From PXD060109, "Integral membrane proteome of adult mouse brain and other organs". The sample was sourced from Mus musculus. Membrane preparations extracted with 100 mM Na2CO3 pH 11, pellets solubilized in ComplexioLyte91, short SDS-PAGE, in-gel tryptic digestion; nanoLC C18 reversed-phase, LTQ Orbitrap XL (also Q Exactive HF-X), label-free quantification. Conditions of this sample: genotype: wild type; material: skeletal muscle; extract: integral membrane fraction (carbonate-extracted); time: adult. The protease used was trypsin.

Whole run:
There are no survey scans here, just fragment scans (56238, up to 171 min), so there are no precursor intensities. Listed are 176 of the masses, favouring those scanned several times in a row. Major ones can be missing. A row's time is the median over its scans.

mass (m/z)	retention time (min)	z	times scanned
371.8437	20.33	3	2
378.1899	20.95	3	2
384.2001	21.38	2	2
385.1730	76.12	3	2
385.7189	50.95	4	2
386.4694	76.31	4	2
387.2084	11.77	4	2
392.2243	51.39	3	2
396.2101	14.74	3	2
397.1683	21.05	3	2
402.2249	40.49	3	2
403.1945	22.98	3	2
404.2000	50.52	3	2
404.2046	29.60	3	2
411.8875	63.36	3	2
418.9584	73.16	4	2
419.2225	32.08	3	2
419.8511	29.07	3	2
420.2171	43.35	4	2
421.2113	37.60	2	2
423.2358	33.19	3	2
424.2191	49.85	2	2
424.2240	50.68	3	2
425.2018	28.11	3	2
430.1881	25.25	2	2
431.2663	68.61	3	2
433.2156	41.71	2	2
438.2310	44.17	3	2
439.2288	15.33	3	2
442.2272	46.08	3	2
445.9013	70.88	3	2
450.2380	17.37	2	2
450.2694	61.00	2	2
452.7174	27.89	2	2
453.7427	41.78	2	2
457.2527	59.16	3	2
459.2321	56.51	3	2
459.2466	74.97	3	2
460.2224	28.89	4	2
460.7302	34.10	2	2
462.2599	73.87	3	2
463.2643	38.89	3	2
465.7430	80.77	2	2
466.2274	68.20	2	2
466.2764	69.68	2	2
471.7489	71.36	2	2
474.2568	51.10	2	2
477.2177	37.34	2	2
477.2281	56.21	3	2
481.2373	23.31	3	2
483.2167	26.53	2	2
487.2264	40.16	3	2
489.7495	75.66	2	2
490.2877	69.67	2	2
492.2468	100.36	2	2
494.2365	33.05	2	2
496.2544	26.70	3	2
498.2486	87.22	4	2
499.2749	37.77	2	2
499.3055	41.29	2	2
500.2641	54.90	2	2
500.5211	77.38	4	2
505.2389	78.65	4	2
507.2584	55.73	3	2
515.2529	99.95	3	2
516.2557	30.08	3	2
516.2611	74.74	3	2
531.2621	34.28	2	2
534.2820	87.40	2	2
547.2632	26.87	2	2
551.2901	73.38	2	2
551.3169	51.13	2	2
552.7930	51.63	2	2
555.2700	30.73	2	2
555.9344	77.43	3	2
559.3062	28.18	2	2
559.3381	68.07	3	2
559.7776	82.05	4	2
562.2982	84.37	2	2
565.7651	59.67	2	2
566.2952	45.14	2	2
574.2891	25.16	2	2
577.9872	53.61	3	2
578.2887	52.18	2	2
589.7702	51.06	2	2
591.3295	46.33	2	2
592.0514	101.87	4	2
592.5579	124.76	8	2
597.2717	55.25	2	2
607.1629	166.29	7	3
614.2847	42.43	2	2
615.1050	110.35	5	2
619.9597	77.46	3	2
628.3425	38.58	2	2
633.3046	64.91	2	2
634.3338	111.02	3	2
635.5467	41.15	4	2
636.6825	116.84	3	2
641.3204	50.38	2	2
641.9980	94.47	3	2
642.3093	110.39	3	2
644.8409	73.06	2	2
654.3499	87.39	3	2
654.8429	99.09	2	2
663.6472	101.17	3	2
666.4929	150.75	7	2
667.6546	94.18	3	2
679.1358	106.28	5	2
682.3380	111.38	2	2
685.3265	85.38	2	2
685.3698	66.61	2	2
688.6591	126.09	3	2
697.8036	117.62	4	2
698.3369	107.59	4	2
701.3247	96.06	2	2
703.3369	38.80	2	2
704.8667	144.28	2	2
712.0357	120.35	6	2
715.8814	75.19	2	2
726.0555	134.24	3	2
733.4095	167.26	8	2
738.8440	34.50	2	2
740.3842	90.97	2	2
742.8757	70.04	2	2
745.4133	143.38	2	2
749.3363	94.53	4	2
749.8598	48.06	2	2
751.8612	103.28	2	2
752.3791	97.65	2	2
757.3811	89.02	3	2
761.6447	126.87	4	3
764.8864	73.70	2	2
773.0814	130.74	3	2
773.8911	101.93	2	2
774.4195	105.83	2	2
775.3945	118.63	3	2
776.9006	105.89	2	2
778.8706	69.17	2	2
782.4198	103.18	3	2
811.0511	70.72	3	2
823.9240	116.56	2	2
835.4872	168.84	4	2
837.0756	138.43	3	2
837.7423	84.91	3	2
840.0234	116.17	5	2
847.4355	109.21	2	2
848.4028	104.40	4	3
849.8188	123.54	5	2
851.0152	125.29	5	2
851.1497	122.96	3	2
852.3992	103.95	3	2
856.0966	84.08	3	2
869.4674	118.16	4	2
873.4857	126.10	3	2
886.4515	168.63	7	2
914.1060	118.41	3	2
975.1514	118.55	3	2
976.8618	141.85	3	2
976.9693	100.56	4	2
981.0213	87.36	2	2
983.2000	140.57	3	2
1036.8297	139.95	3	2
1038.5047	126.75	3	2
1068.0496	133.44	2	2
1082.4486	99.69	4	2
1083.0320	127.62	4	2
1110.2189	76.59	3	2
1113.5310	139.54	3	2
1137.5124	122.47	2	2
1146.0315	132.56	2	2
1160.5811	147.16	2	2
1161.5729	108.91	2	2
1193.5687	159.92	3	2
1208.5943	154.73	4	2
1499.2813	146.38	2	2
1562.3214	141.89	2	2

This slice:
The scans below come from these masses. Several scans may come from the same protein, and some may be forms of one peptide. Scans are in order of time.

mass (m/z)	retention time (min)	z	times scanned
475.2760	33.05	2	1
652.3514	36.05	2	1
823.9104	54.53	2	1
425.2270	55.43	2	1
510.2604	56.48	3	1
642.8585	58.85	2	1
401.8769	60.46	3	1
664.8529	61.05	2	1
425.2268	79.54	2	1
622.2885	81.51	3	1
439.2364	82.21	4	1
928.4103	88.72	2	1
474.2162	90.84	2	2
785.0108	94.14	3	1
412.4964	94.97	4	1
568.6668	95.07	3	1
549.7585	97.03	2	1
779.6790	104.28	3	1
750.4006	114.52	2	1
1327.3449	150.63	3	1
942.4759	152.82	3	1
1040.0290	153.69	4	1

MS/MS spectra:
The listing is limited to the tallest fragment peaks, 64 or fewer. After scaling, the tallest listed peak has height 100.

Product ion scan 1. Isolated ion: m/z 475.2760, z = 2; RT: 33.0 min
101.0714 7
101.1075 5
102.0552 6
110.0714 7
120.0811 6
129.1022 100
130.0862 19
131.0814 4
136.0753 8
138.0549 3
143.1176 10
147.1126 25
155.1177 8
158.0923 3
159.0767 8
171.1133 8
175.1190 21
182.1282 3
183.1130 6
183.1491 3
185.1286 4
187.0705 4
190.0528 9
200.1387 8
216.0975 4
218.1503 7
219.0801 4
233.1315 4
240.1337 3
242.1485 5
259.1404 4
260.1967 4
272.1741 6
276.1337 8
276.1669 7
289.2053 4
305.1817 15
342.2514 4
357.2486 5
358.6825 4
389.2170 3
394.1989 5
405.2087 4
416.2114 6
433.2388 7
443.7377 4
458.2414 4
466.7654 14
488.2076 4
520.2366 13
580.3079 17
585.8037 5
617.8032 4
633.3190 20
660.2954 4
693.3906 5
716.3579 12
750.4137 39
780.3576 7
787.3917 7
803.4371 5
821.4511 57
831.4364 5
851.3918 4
Best hit: KAGIFQSAK
Certainty: 99%
Alternatives: none in contention
Source protein: Cytochrome c oxidase subunit 6C (Cox6c, Q9CPQ1)
Peak annotations: Q immonium 101.0714, a1 101.1075, F immonium 120.0811, y1-H2O 129.1022, y1-NH3 130.0862, y1 147.1126, b2-H2O 182.1282, b2-NH3 183.1130, b2 200.1387, y2 218.1503, b3-NH3 240.1337, int. AGI 242.1485, y3 305.1817, int. IFQ 389.2170, y4-NH3 416.2114, y4 433.2388, precursor-NH3^2+ 466.7654, y5 580.3079, y6 693.3906, y7 750.4137, b8 803.4371, y8 821.4511
Looks chimeric with: VAM[Oxidation]IDETR, charge 2, m/z 475.73; its peaks: b2 171.1133, y1 175.1190, y2 276.1669, y3 405.2087, y4 520.2366, y5 633.3190, y6 780.3576, y7 851.3918

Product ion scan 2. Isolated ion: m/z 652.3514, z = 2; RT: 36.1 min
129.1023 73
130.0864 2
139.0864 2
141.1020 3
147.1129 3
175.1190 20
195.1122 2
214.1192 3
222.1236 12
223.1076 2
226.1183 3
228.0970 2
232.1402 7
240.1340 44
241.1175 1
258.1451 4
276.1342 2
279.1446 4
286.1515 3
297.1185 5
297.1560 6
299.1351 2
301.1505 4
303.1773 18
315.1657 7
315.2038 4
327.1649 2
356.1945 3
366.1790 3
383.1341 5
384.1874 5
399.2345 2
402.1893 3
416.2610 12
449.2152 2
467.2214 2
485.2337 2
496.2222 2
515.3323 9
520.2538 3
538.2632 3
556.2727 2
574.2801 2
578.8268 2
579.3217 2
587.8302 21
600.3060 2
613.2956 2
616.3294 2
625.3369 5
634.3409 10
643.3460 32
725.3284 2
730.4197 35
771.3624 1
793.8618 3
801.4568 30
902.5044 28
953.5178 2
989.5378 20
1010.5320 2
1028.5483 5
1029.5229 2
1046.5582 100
Best hit: EKGSTASQVLQR
Certainty: 99%
Alternatives: none in contention
Source protein: Solute carrier family 25 member 3 (Slc25a3, Q8VEM8)
Peak annotations: y1 175.1190, b2-H2O 240.1340, b2-NH3 241.1175, b2 258.1451, y2-NH3 286.1515, b3-H2O 297.1560, y2 303.1773, b3 315.1657, b4-H2O 384.1874, y3-NH3 399.2345, y3 416.2610, b5-H2O 485.2337, y4 515.3323, b6-H2O 556.2727, b6 574.2801, y11-H2O^2+ 578.8268, y11-NH3^2+ 579.3217, y11^2+ 587.8302, precursor-H2O^2+ 643.3460, y6 730.4197, b8-H2O 771.3624, y7 801.4568, y8 902.5044, y9 989.5378, y10-H2O 1028.5483, y10-NH3 1029.5229, y10 1046.5582

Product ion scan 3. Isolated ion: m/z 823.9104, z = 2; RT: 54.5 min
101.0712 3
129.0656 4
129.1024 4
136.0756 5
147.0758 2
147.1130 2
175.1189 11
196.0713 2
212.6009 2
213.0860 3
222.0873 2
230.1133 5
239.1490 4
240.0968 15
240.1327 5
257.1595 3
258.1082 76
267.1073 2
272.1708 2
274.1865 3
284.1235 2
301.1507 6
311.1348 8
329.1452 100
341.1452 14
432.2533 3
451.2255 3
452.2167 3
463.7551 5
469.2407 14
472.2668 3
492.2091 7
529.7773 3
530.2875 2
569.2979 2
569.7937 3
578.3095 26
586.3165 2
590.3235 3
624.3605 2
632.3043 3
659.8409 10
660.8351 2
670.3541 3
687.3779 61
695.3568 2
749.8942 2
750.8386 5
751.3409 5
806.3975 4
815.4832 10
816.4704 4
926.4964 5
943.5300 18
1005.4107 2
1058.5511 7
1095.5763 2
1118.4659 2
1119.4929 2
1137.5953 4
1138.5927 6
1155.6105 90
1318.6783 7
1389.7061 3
Best hit: [Formyl]-TQAYPDQKPGTSGLR
Certainty: 85%
Alternatives: none in contention
Source protein: Phosphoglucomutase-1 (Pgm1, Q9D0F9)
Peak annotations: Q immonium 101.0712, Y immonium 136.0756, y1 175.1189, int. PD 213.0860, a2 230.1133, b2-H2O 240.0968, int. QK 257.1595, b2 258.1082, a3 301.1507, b3-H2O 311.1348, b3 329.1452, int. PDQ 341.1452, y4 432.2533, y9-NH3^2+ 463.7551, int. PDQK 469.2407, y9^2+ 472.2668, b4 492.2091, y10^2+ 529.7773, y11-H2O^2+ 569.2979, y11-NH3^2+ 569.7937, y11^2+ 578.3095, y6 590.3235, y12^2+ 659.8409, y7-NH3 670.3541, y7 687.3779, y13^2+ 695.3568, y8 815.4832, y9-NH3 926.4964, y9 943.5300, y10 1058.5511, y11-H2O 1137.5953, y11-NH3 1138.5927, y11 1155.6105, y12 1318.6783, y13 1389.7061

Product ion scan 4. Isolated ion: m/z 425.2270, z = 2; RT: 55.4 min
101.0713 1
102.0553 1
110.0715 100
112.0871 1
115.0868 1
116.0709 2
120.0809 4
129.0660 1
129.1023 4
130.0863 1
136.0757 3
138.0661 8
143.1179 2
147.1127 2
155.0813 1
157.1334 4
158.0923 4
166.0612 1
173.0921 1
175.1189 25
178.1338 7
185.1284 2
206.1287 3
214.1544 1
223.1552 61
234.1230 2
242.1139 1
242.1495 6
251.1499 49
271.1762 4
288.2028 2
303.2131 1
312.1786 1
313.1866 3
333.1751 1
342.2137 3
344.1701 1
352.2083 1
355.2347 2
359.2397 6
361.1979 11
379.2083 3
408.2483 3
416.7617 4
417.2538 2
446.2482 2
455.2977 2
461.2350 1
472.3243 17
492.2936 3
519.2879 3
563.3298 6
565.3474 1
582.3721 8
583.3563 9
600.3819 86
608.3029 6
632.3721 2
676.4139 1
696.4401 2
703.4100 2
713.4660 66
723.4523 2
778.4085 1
Best hit: AGIFQS[Formyl]AK
Certainty: 40%
Alternatives: none in contention
Source protein: Cytochrome c oxidase subunit 6C (Cox6c, Q9CPQ1), if the peptide is right
Peak annotations: a2 101.0713, F immonium 120.0809, b2 129.0660, y1-H2O 129.1023, y1-NH3 130.0863, y1 147.1127, a3 214.1544, b3 242.1495, y3 333.1751, y6^2+ 361.1979, y4 461.2350, y5 608.3029, y7 778.4085

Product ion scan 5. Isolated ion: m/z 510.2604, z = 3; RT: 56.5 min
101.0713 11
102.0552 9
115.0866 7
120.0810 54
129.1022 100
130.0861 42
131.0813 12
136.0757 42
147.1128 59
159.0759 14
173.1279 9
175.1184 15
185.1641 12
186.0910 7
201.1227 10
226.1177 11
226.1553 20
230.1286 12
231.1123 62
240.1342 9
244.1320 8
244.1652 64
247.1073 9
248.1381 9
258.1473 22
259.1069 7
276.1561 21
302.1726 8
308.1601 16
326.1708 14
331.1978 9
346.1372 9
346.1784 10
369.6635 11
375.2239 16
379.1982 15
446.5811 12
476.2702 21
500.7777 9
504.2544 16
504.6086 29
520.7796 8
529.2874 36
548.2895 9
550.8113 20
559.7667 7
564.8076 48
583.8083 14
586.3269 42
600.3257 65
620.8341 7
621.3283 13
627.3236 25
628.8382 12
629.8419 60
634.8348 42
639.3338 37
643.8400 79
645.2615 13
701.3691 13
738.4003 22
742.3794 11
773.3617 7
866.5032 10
Best hit: QFSANDKVYTVEK
Certainty: 99%
Alternatives: none in contention
Source protein: Phosphoglucomutase-1 (Pgm1, Q9D0F9)
Peak annotations: a1 101.0713, E immonium 102.0552, F immonium 120.0810, y1-H2O 129.1022, y1-NH3 130.0861, Y immonium 136.0757, y1 147.1128, y4-NH3^2+ 230.1286, a2 248.1381, y2-H2O 258.1473, b2-NH3 259.1069, y2 276.1561, b3-NH3 346.1372, y3 375.2239, y4 476.2702, precursor-H2O^3+ 504.2544, y9^2+ 548.2895, y10^2+ 583.8083, y5-H2O 621.3283, b11^2+ 627.3236, y5 639.3338, b6-H2O 645.2615, y6 738.4003, b7-H2O 773.3617, y7 866.5032

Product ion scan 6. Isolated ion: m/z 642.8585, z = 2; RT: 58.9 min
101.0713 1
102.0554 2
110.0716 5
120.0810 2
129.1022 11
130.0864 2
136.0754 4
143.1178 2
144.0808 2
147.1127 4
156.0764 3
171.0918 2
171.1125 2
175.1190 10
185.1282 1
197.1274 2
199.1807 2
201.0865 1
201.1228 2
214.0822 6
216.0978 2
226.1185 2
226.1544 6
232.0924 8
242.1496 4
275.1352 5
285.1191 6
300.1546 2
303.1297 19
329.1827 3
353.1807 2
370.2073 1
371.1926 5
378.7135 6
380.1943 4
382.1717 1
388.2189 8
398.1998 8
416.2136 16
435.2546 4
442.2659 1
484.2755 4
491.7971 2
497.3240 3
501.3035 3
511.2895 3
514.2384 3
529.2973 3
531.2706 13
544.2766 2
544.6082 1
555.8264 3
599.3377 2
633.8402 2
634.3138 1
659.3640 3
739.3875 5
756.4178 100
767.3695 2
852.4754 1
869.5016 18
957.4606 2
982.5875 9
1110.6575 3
Best hit: SSGALLPKPQMR
Certainty: 99%
Alternatives: none in contention
Source protein: Cytochrome c oxidase subunit 6C (Cox6c, Q9CPQ1)
Peak annotations: Q immonium 101.0713, y1 175.1190, int. AL 185.1282, b3-H2O 214.0822, int. SGA 216.0978, int. PQ 226.1185, int. PK 226.1544, b3 232.0924, int. GAL 242.1496, a4 275.1352, b4-H2O 285.1191, b4 303.1297, int. SGAL 329.1827, y6^2+ 378.7135, a5 388.2189, b5-H2O 398.1998, b5 416.2136, y7^2+ 435.2546, y8^2+ 491.7971, a6 501.3035, b6-H2O 511.2895, y4-NH3 514.2384, b6 529.2973, y4 531.2706, y10^2+ 555.8264, y11^2+ 599.3377, y5 659.3640, y6-NH3 739.3875, y6 756.4178, y7-NH3 852.4754, y7 869.5016, y8 982.5875

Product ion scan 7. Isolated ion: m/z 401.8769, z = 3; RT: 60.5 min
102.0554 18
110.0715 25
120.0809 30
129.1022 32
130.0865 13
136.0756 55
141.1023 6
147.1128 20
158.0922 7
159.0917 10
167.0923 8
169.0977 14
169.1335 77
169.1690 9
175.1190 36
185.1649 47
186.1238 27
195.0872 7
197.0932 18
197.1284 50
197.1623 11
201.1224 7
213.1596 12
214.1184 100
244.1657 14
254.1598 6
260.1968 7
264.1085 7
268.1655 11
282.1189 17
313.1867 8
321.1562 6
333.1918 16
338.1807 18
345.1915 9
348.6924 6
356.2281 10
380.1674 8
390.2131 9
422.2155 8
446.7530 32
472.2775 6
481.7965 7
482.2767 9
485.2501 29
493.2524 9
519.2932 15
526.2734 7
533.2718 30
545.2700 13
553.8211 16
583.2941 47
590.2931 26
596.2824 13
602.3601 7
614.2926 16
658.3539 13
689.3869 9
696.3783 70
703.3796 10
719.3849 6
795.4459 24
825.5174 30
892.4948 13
Best hit: KK[Formyl]AYAEFYR
Certainty: 75%
Alternatives: K[Formyl]KAYAEFYR, probability 10%
Source protein: Cytochrome c oxidase subunit 6C (Cox6c, Q9CPQ1)
Peak annotations, taking the likeliest candidate: E immonium 102.0554, F immonium 120.0809, Y immonium 136.0756, y1-NH3 158.0922, y1 175.1190, b2-NH3 268.1655, y2-NH3 321.1562, y2 338.1807, b3 356.2281, y3 485.2501, b4 519.2932, y4-H2O 596.2824, y4 614.2926

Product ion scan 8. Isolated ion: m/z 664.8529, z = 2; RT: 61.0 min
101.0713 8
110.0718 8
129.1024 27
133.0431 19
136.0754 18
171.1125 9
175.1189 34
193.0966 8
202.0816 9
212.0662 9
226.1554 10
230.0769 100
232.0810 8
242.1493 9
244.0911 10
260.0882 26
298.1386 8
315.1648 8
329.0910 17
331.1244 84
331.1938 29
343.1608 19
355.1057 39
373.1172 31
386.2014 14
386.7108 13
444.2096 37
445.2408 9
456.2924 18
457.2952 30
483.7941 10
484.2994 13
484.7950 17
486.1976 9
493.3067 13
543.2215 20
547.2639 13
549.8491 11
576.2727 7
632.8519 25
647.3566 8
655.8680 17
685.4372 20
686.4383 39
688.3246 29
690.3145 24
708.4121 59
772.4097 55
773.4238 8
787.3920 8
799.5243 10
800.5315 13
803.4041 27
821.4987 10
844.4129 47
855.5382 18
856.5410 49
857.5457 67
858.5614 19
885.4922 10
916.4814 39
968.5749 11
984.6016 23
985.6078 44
Best hit: [Formyl]-SSGALLPKPQM[Oxidation]R
Certainty: 70%
Alternatives: [Formyl]-SSGALLPKP[Oxidation]QMR, probability 5%; SS[Formyl]GALLPKPQM[Oxidation]R, probability 5%; S[Formyl]SGALLPKPQM[Oxidation]R, probability 5%
Source protein: Cytochrome c oxidase subunit 6C (Cox6c, Q9CPQ1)
Peak annotations, taking the likeliest candidate: Q immonium 101.0713, y1 175.1189, b3 260.0882, b4 331.1244, y6^2+ 386.7108, b5 444.2096, y4 547.2639, precursor-CH4SO^2+ 632.8519, y6-CH4SO 708.4121, y6 772.4097, y7-CH4SO 821.4987, y7 885.4922

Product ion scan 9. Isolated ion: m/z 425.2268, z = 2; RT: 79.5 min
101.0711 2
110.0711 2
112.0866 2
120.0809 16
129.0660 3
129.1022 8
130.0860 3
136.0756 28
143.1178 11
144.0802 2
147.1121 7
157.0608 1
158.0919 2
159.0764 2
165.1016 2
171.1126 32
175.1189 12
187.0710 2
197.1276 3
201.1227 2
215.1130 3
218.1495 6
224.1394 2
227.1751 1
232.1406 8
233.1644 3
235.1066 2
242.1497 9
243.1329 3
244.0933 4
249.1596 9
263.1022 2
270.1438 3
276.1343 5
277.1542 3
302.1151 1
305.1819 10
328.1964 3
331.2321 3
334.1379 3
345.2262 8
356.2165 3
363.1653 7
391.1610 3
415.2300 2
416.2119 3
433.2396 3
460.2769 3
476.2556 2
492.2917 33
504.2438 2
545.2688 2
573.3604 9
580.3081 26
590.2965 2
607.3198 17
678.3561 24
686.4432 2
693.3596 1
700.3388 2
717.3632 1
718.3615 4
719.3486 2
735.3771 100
Compared with scan 1, the neutral mass is about 100.10 Da lighter. Recurring here: that scan's y1, y2, y3, y4 and y5.
Best hit: [Formyl]-AGIFQSAK
Certainty: 85%
Alternatives: none in contention
Source protein: Cytochrome c oxidase subunit 6C (Cox6c, Q9CPQ1)
Peak annotations: Q immonium 101.0711, F immonium 120.0809, a2 129.0660, y1-H2O 129.1022, y1-NH3 130.0860, y1 147.1121, b2 157.0608, y2-NH3 201.1227, y2 218.1495, a3 242.1497, b3 270.1438, y3 305.1819, y4-H2O 415.2300, y4-NH3 416.2119, y4 433.2396, b5 545.2688, y5 580.3081

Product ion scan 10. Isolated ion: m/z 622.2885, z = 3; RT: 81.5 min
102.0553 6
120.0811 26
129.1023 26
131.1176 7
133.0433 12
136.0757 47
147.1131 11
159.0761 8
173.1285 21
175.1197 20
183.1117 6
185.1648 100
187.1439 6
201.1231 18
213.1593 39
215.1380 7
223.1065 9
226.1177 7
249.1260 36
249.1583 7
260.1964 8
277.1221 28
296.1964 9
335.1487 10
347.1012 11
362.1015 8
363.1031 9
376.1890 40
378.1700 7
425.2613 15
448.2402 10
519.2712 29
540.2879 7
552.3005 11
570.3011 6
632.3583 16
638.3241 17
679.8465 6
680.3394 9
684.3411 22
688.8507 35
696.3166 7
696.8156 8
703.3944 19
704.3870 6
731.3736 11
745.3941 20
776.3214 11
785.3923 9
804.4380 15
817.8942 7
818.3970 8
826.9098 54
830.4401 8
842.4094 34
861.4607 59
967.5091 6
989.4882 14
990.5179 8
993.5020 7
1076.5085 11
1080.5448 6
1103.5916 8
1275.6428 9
Best hit: LSLC[Carbamidomethyl]GEESFGTGSDHIR
Certainty: 99%
Alternatives: none in contention
Source protein: Phosphoglucomutase-1 (Pgm1, Q9D0F9)
Peak annotations: E immonium 102.0553, F immonium 120.0811, C(cam) immonium 133.0433, a2 173.1285, y1 175.1197, b2-H2O 183.1117, b2 201.1231, b3-H2O 296.1964, int. C[Carbamidomethyl]GE 347.1012, y3 425.2613, y4 540.2879, y6 684.3411, y13^2+ 696.3166, y13^2+ iso1 696.8156, y14^2+ 776.3214, y7 785.3923, y8 842.4094, y9 989.4882, y10 1076.5085

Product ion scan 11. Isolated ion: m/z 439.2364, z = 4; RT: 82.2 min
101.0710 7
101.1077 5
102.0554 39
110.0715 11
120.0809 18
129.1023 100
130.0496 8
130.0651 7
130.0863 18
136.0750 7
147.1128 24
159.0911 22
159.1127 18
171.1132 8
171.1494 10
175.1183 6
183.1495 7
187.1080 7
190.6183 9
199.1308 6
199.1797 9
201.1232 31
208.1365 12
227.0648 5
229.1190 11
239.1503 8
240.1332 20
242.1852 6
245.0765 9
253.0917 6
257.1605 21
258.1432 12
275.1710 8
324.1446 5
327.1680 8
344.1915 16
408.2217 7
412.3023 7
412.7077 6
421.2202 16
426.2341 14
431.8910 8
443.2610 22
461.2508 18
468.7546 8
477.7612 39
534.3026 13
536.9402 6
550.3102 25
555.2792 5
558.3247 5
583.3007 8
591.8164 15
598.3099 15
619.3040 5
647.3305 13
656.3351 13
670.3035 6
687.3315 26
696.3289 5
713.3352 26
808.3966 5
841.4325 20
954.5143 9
Best hit: KQSVEDILKDHWQK
Certainty: 99%
Alternatives: none in contention
Source protein: Phosphoglucomutase-1 (Pgm1, Q9D0F9)
Peak annotations: Q immonium 101.0710, a1 101.1077, E immonium 102.0554, H immonium 110.0715, b2-H2O^2+ 120.0809, y1-H2O 129.1023, y1-NH3 130.0863, y1 147.1128, W immonium 159.0911, int. SV-CO 159.1127, int. SV 187.1080, int. VE-CO 201.1232, int. ED-H2O 227.0648, int. VE 229.1190, b2-H2O 239.1503, b2-NH3 240.1332, int. LK 242.1852, int. ED 245.0765, int. DH 253.0917, b2 257.1605, y2-NH3 258.1432, y2 275.1710, int. HW 324.1446, b3-NH3 327.1680, b3 344.1915, y6-NH3^2+ 412.7077, y6^2+ 421.2202, b4-NH3 426.2341, b4 443.2610, y3 461.2508, y7-H2O^2+ 468.7546, y7^2+ 477.7612, y8^2+ 534.3026, b5-NH3 555.2792, y9-NH3^2+ 583.3007, y9^2+ 591.8164, y4 598.3099, y10-H2O^2+ 647.3305, y10^2+ 656.3351, b6-NH3 670.3035, b6 687.3315, y5 713.3352, y6 841.4325, y7 954.5143

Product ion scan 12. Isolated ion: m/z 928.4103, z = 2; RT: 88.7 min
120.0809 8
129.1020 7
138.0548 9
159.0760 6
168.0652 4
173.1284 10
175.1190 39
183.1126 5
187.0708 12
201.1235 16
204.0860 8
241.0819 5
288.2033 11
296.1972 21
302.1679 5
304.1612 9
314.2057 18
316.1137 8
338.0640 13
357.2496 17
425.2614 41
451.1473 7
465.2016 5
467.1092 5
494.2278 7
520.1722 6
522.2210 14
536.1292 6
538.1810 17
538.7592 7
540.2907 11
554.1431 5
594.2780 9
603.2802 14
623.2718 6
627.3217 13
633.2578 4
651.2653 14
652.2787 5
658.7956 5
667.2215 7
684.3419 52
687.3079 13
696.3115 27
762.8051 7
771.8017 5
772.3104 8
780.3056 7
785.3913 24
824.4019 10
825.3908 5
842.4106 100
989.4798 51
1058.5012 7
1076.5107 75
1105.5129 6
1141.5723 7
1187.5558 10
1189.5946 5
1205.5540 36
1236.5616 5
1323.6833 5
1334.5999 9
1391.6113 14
Against scan 10, the neutral mass is about 9.04 Da lighter. The peaks in common include that scan's y3, y4, y6, y7, y8, y9, y10 and y13^2+.
Best hit: LSLC[Trioxidation]GEESFGTGSDHIR
Certainty: 90%
Alternatives: none in contention
Source protein: Phosphoglucomutase-1 (Pgm1, Q9D0F9)
Peak annotations: F immonium 120.0809, int. GT 159.0760, a2 173.1284, y1 175.1190, b2-H2O 183.1126, int. GE 187.0708, b2 201.1235, y2 288.2033, b3-H2O 296.1972, b3 314.2057, int. GEE 316.1137, int. C[Trioxidation]GE 338.0640, y3 425.2614, int. LC[Trioxidation]GE 451.1473, b4 465.2016, int. C[Trioxidation]GEE 467.1092, a5 494.2278, b5 522.2210, y10^2+ 538.7592, y4 540.2907, y11-H2O^2+ 594.2780, y11^2+ 603.2802, a6 623.2718, y5 627.3217, b6-H2O 633.2578, b6 651.2653, y12-H2O^2+ 658.7956, y6 684.3419, y13-H2O^2+ 687.3079, y13^2+ 696.3115, y14-H2O^2+ 762.8051, b7 780.3056, y7 785.3913, y8-H2O 824.4019, y8-NH3 825.3908, y8 842.4106, y9 989.4798, y10-H2O 1058.5012, y10 1076.5107, y11 1205.5540, y12 1334.5999, y13 1391.6113

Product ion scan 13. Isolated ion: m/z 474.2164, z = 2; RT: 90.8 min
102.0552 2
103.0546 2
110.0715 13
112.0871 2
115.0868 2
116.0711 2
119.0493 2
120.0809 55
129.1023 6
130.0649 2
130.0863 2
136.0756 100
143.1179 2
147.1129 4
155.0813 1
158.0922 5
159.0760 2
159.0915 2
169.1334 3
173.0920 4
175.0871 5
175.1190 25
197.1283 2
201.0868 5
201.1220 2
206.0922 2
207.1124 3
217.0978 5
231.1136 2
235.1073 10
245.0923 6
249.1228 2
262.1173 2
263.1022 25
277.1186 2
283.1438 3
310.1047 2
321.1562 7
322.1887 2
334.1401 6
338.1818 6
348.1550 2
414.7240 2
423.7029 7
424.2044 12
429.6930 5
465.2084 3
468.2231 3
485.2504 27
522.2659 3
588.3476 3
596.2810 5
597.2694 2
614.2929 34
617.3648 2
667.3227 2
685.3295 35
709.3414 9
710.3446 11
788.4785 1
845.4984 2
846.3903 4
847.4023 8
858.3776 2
Best hit: [Formyl]-AYAEFYR
Certainty: 80%
Alternatives: none in contention
Source protein: Cytochrome c oxidase subunit 6C (Cox6c, Q9CPQ1), if the peptide is right
Peak annotations: E immonium 102.0552, R-NH3 immonium 112.0871, F immonium 120.0809, Y immonium 136.0756, y1-NH3 158.0922, int. AE-CO 173.0920, y1 175.1190, int. AE 201.0868, a2 235.1073, b2-H2O 245.0923, int. EF-CO 249.1228, b2 263.1022, int. EF 277.1186, y2-NH3 321.1562, b3 334.1401, y2 338.1818, int. AEF 348.1550, precursor-H2O^2+ 465.2084, y3-NH3 468.2231, y3 485.2504, y4-H2O 596.2810, y4-NH3 597.2694, y4 614.2929, y5-H2O 667.3227, y5 685.3295

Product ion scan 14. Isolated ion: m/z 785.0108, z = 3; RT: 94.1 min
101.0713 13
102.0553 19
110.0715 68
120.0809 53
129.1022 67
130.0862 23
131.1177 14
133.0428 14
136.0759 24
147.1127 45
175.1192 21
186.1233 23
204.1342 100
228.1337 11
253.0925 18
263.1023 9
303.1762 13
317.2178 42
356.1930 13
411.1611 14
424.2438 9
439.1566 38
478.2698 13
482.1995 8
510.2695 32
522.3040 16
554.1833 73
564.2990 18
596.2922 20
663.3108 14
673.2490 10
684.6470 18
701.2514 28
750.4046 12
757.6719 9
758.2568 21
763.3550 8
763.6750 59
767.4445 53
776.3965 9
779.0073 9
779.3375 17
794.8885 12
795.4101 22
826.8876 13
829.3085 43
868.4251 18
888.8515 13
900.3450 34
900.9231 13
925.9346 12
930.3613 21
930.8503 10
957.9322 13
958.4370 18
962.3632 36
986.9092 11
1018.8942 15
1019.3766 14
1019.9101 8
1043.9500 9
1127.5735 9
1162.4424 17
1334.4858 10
Best hit: [Formyl]-SGEHDFGAAFDGDGDRNM[Oxidation]ILGK
Certainty: 80%
Alternatives: S[Formyl]GEHDFGAAFDGDGDRNM[Oxidation]ILGK, probability 10%
Source protein: Phosphoglucomutase-1 (Pgm1, Q9D0F9)
Peak annotations, taking the likeliest candidate: E immonium 102.0553, H immonium 110.0715, F immonium 120.0809, y1-H2O 129.1022, y1-NH3 130.0862, y1 147.1127, y2-H2O 186.1233, y2 204.1342, int. HD 253.0925, int. DF 263.1023, y3 317.2178, a4 411.1611, y7^2+ 424.2438, b4 439.1566, y9-CH4SO^2+ 478.2698, y9^2+ 510.2695, b5 554.1833, y11^2+ 596.2922, y19^3+ 684.6470, b6 701.2514, precursor-CH4SO^3+ 763.6750, precursor-H2O^3+ 779.0073, precursor-NH3^3+ 779.3375, y16-CH4SO^2+ 794.8885, y16^2+ 826.8876, b8 829.3085, b17^2+ 888.8515, b9 900.3450, y18-CH4SO^2+ 925.9346, y18^2+ 957.9322, y18^2+ iso1 958.4370, b18^2+ 962.3632, y11-CH4SO 1127.5735, b11 1162.4424, b13 1334.4858

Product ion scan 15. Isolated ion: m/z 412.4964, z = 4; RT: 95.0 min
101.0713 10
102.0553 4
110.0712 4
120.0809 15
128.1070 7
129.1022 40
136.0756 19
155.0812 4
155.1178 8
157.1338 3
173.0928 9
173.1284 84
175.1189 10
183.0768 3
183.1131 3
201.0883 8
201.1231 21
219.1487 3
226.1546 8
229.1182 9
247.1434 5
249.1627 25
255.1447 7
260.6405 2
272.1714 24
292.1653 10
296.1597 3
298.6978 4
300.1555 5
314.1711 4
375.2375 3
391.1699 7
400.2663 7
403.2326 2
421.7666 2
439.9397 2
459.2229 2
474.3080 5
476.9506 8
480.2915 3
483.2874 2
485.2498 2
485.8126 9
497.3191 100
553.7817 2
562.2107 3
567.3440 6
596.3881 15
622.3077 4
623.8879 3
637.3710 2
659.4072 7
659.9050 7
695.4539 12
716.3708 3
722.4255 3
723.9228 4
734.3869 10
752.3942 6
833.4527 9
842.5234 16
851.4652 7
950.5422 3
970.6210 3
Best hit: TVEALYKFVVPKPR
Certainty: 99%
Alternatives: none in contention
Source protein: Solute carrier family 25 member 3 (Slc25a3, Q8VEM8)
Peak annotations: E immonium 102.0553, F immonium 120.0809, Y immonium 136.0756, int. EA-CO 173.0928, a2 173.1284, y1 175.1189, int. EA-H2O 183.0768, b2-H2O 183.1131, int. EA 201.0883, b2 201.1231, int. FV-CO 219.1487, int. PK 226.1546, int. VE 229.1182, int. FV 247.1434, y4^2+ 249.1627, y2-NH3 255.1447, y2 272.1714, int. YK 292.1653, int. EAL-H2O 296.1597, y5^2+ 298.6978, int. VEA 300.1555, int. EAL 314.1711, int. KFV 375.2375, y3 400.2663, y7^2+ 421.7666, y11^3+ 439.9397, int. KFVV 474.3080, y4-NH3 480.2915, y8^2+ 485.8126, y4 497.3191, y9^2+ 567.3440, y5 596.3881, y10^2+ 623.8879, y11^2+ 659.4072, y11^2+ iso1 659.9050, y6 695.4539, y12^2+ 723.9228, y7 842.5234, y8 970.6210

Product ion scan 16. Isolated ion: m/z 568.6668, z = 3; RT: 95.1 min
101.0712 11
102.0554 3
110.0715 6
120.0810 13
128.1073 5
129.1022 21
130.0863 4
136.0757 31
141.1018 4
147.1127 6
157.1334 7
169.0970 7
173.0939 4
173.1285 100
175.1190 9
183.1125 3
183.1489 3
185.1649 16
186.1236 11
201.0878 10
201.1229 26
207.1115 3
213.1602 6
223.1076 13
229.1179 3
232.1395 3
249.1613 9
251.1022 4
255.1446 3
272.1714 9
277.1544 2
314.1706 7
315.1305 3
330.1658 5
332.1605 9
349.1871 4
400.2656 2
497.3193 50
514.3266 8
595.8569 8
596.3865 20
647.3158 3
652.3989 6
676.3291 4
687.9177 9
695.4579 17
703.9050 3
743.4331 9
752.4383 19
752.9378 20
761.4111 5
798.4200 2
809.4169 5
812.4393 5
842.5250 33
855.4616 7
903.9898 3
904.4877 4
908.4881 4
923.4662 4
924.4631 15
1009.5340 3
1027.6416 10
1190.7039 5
Relative to scan 15, the neutral mass is about 57.02 Da heavier. The peaks in common include that scan's y1, y2, y3, y4, y4^2+, y5, y6 and y7. Shifted by that mass, divided by the ion's charge: scan 15's y8 to 1027.6416, y8^2+ to 514.3266, y9^2+ to 595.8569, y10^2+ to 652.3989, y11^2+ to 687.9177.
Best hit: TVEALYK[Carbamidomethyl]FVVPKPR
Certainty: 90%
Alternatives: none in contention
Source protein: Solute carrier family 25 member 3 (Slc25a3, Q8VEM8)
Peak annotations: E immonium 102.0554, F immonium 120.0810, Y immonium 136.0757, int. EA-CO 173.0939, a2 173.1285, y1 175.1190, b2-H2O 183.1125, int. EA 201.0878, b2 201.1229, int. VE 229.1179, y4^2+ 249.1613, y2-NH3 255.1446, y2 272.1714, int. LY 277.1544, int. EAL 314.1706, b3 330.1658, int. YK[Carbamidomethyl] 349.1871, y3 400.2656, y4 497.3193, y8^2+ 514.3266, y9^2+ 595.8569, y5 596.3865, y10^2+ 652.3989, y11^2+ 687.9177, y6 695.4579, y12-H2O^2+ 743.4331, y12^2+ 752.4383, y12^2+ iso1 752.9378, y7 842.5250, b8 1009.5340, y8 1027.6416, y9 1190.7039

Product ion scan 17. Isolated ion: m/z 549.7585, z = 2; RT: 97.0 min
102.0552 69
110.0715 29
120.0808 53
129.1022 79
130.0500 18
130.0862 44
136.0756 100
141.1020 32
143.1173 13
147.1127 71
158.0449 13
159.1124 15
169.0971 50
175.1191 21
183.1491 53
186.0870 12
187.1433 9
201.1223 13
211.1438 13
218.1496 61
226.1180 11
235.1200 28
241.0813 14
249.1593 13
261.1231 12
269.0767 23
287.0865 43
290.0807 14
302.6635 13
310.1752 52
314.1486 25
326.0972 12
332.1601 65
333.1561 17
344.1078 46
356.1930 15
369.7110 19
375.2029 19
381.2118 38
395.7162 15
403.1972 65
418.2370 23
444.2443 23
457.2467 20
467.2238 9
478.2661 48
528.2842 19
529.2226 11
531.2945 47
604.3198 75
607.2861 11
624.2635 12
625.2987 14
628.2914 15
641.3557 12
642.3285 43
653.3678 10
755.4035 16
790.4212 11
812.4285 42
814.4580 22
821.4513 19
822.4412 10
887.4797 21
Best hit: [Formyl]-EEGLNAFYK
Certainty: 90%
Alternatives: none in contention
Source protein: Solute carrier family 25 member 3 (Slc25a3, Q8VEM8)
Peak annotations: E immonium 102.0552, F immonium 120.0808, y1-H2O 129.1022, a1 130.0500, y1-NH3 130.0862, Y immonium 136.0756, y1 147.1127, b1 158.0449, b2-H2O 269.0767, b2 287.0865, y2 310.1752, b3-H2O 326.0972, int. NAF 333.1561, b3 344.1078, int. GLNA 356.1930, y3 457.2467, y4 528.2842, b6-H2O 624.2635, y5-NH3 625.2987, y5 642.3285, y6 755.4035, y7 812.4285

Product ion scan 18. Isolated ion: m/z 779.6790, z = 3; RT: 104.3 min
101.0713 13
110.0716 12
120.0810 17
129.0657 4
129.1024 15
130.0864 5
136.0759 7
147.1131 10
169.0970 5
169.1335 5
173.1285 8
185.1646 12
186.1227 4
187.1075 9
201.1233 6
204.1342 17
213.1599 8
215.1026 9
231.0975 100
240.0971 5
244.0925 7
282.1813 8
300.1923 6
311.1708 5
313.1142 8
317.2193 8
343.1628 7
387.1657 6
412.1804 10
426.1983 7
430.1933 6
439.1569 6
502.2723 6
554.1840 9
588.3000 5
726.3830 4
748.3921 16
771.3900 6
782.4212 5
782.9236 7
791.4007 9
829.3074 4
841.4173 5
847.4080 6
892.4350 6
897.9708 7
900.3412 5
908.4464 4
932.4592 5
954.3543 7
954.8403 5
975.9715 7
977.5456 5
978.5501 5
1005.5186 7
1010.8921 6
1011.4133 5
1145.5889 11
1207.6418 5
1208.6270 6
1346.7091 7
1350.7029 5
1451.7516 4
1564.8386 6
Best hit: [Formyl]-SGEHDFGAAFDGDGDRNMILGK
Certainty: 20%
Alternatives: S[Formyl]GEHDFGAAFDGDGDRNMILGK, probability 10%
Source protein: Phosphoglucomutase-1 (Pgm1, Q9D0F9), if the peptide is right
Peak annotations, taking the likeliest candidate: H immonium 110.0716, F immonium 120.0810, y1-H2O 129.1024, y1-NH3 130.0864, y1 147.1131, y2-H2O 186.1227, y2-NH3 187.1075, y2 204.1342, y3-NH3 300.1923, y3 317.2193, b4 439.1569, y9^2+ 502.2723, b5 554.1840, y11^2+ 588.3000, b8 829.3074, y17^2+ 892.4350, b9 900.3412, b18^2+ 954.3543, b19^2+ 1010.8921

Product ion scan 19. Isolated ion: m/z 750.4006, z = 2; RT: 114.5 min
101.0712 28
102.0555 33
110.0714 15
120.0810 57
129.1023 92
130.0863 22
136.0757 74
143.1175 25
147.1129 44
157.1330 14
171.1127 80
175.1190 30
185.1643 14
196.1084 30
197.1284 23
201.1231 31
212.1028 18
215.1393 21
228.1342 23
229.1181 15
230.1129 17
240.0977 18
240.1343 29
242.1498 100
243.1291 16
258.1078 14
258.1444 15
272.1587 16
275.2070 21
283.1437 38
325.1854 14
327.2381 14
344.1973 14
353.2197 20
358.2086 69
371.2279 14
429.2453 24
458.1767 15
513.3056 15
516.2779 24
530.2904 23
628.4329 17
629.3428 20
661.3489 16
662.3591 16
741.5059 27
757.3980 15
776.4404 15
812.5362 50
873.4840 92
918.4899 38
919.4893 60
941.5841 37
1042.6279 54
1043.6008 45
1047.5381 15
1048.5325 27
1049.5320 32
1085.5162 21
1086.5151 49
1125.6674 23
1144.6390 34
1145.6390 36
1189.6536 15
Best hit: FYM[Oxidation]TEAIQLIVR
Certainty: 99%
Alternatives: none in contention
Source protein: Phosphoglucomutase-1 (Pgm1, Q9D0F9)
Peak annotations: Q immonium 101.0712, E immonium 102.0555, F immonium 120.0810, Y immonium 136.0757, y1 175.1190, a2 283.1437, b3 458.1767, y9-NH3^2+ 513.3056, y6 741.5059, y7 812.5362, y8 941.5841, y9 1042.6279, b9-CH4SO 1049.5320, y10-CH4SO 1125.6674, y10 1189.6536

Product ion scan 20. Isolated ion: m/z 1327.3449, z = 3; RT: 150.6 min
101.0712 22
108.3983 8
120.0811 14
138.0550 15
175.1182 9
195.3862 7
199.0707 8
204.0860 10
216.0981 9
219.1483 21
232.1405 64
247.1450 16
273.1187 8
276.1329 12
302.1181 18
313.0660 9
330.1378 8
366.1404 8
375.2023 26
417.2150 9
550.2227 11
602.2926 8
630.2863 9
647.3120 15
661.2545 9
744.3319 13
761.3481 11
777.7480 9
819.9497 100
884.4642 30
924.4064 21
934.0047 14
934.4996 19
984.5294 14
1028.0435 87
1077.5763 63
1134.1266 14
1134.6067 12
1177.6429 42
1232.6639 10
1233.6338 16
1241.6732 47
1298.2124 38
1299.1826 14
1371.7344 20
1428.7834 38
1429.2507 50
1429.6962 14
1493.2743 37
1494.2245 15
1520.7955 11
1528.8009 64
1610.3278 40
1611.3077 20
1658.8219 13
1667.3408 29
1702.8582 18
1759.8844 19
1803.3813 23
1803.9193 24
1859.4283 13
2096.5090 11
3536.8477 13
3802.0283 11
Best hit: VFQSNANYAENFIQSIVSTVEPALRQEATLVVGGDGR
Certainty: 99%
Alternatives: none in contention
Source protein: Phosphoglucomutase-1 (Pgm1, Q9D0F9)
Peak annotations: Q immonium 101.0712, F immonium 120.0811, y1 175.1182, int. QS 216.0981, a2 219.1483, y2 232.1405, b2 247.1450, int. SNA 273.1187, int. FQ 276.1329, y3-NH3 330.1378, b3 375.2023, b6-NH3 630.2863, b6 647.3120, b7-NH3 744.3319, b7 761.3481, y16^2+ 819.9497, y17^2+ 884.4642, b8 924.4064, y18^2+ 934.0047, y18^2+ iso1 934.4996, y19^2+ 984.5294, y20^2+ 1028.0435, y21^2+ 1077.5763, y22^2+ 1134.1266, y23^2+ 1177.6429, y24-H2O^2+ 1232.6639, y24^2+ 1241.6732, y25^2+ 1298.2124, y26^2+ 1371.7344, y27^2+ 1428.7834, y28^2+ 1493.2743, y29^2+ 1528.8009, y30^2+ 1610.3278, y31-NH3^2+ 1658.8219, y31^2+ 1667.3408, y32^2+ 1702.8582, y33^2+ 1759.8844, y34^2+ 1803.3813

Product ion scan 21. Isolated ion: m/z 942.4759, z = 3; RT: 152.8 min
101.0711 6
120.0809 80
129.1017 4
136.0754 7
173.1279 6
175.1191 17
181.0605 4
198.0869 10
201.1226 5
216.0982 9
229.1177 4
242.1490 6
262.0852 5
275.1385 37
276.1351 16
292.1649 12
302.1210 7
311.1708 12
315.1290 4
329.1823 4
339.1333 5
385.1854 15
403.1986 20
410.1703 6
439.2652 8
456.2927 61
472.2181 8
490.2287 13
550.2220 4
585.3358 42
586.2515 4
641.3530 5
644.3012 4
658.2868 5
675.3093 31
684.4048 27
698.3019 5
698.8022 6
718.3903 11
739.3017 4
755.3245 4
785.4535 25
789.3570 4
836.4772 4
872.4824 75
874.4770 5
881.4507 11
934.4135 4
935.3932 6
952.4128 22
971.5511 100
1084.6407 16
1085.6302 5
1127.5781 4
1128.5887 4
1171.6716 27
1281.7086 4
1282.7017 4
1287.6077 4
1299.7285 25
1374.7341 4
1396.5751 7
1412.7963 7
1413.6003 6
Best hit: no confident match

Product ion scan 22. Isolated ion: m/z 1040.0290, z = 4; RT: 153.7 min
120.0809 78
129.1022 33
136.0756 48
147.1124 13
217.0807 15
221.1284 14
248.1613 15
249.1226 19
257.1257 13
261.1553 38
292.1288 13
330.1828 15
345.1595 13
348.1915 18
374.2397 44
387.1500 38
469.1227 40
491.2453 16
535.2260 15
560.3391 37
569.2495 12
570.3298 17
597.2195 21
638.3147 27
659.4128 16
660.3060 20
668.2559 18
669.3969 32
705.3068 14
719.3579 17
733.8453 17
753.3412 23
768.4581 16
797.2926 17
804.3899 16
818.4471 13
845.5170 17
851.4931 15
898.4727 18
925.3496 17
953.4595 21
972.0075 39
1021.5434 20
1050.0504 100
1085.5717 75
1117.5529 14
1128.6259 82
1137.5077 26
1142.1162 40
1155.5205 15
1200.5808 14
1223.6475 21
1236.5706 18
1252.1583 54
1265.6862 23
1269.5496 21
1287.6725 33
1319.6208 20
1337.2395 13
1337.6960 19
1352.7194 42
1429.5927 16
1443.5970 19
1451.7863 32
Best hit: SEC[Trioxidation]TKAEQLVVTFVAGYIAGVFC[Carbamidomethyl]AIVSHPADSVVSVLNK
Certainty: 60%
Alternatives: none in contention
Source protein: Solute carrier family 25 member 3 (Slc25a3, Q8VEM8), if the peptide is right
Peak annotations: F immonium 120.0809, y1-H2O 129.1022, Y immonium 136.0756, y1 147.1124, b2 217.0807, int. TF-CO 221.1284, int. TF 249.1226, y2 261.1553, int. AGY 292.1288, int. VTF-H2O 330.1828, int. C[Carbamidomethyl]AI 345.1595, int. VTF 348.1915, y3 374.2397, b4 469.1227, y5 560.3391, b5 597.2195, y6 659.4128, b12-H2O^2+ 660.3060, b6 668.2559, b13-H2O^2+ 733.8453, b7 797.2926, y16^2+ 818.4471, y8 845.5170, y17^2+ 898.4727, b8 925.3496, y18^2+ 972.0075, y19^2+ 1021.5434, y20^2+ 1050.0504, y21^2+ 1085.5717, y11 1128.6259, b10 1137.5077, y22^2+ 1142.1162, y23^2+ 1223.6475, b11 1236.5706, y24^2+ 1252.1583, y12 1265.6862, y25^2+ 1287.6725, b12-H2O 1319.6208, y13 1352.7194, y14 1451.7863

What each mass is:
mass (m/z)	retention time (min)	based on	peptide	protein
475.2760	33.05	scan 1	KAGIFQSAK	Cox6c
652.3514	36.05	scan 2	EKGSTASQVLQR	Slc25a3
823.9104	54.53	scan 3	[Formyl]-TQAYPDQKPGTSGLR	Pgm1
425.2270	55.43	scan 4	AGIFQS[Formyl]AK (only a guess)	Cox6c, if the peptide is right
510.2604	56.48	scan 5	QFSANDKVYTVEK	Pgm1
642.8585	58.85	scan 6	SSGALLPKPQMR	Cox6c
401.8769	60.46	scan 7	KK[Formyl]AYAEFYR (site uncertain)	Cox6c
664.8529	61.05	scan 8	[Formyl]-SSGALLPKPQM[Oxidation]R (site uncertain)	Cox6c
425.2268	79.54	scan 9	[Formyl]-AGIFQSAK	Cox6c
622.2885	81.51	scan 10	LSLC[Carbamidomethyl]GEESFGTGSDHIR	Pgm1
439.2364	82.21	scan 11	KQSVEDILKDHWQK	Pgm1
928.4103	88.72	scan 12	LSLC[Trioxidation]GEESFGTGSDHIR	Pgm1
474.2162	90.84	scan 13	[Formyl]-AYAEFYR (uncertain)	Cox6c, if the peptide is right
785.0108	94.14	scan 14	[Formyl]-SGEHDFGAAFDGDGDRNM[Oxidation]ILGK (site uncertain)	Pgm1
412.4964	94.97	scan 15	TVEALYKFVVPKPR	Slc25a3
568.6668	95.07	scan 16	TVEALYK[Carbamidomethyl]FVVPKPR	Slc25a3
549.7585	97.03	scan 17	[Formyl]-EEGLNAFYK	Slc25a3
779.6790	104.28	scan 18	[Formyl]-SGEHDFGAAFDGDGDRNMILGK (only a guess)	Pgm1, if the peptide is right
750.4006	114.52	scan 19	FYM[Oxidation]TEAIQLIVR	Pgm1
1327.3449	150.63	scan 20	VFQSNANYAENFIQSIVSTVEPALRQEATLVVGGDGR	Pgm1
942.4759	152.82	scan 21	no label	-
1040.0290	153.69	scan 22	SEC[Trioxidation]TKAEQLVVTFVAGYIAGVFC[Carbamidomethyl]AIVSHPADSVVSVLNK (uncertain)	Slc25a3, if the peptide is right

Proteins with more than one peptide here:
- Scans 1, 6, 7, 8 and 9: 4 peptides of Cytochrome c oxidase subunit 6C (Cox6c, Q9CPQ1). These scans cover residues 2-13, 47-55 and 68-76 of its 76 residues. Scans 4 and 13 may belong here too.
- Scans 2, 15, 16 and 17: 3 peptides of Solute carrier family 25 member 3 (Slc25a3, Q8VEM8). These scans cover residues 205-213, 236-249 and 289-300 of its 357 residues. Scan 22 may belong here too.
- Scans 3, 5, 10, 11, 12, 14, 19 and 20: 7 peptides of Phosphoglucomutase-1 (Pgm1, Q9D0F9). These scans cover residues 9-23, 28-76, 278-299, 371-387, 406-419 and 458-470 of its 562 residues. Scan 18 may belong here too.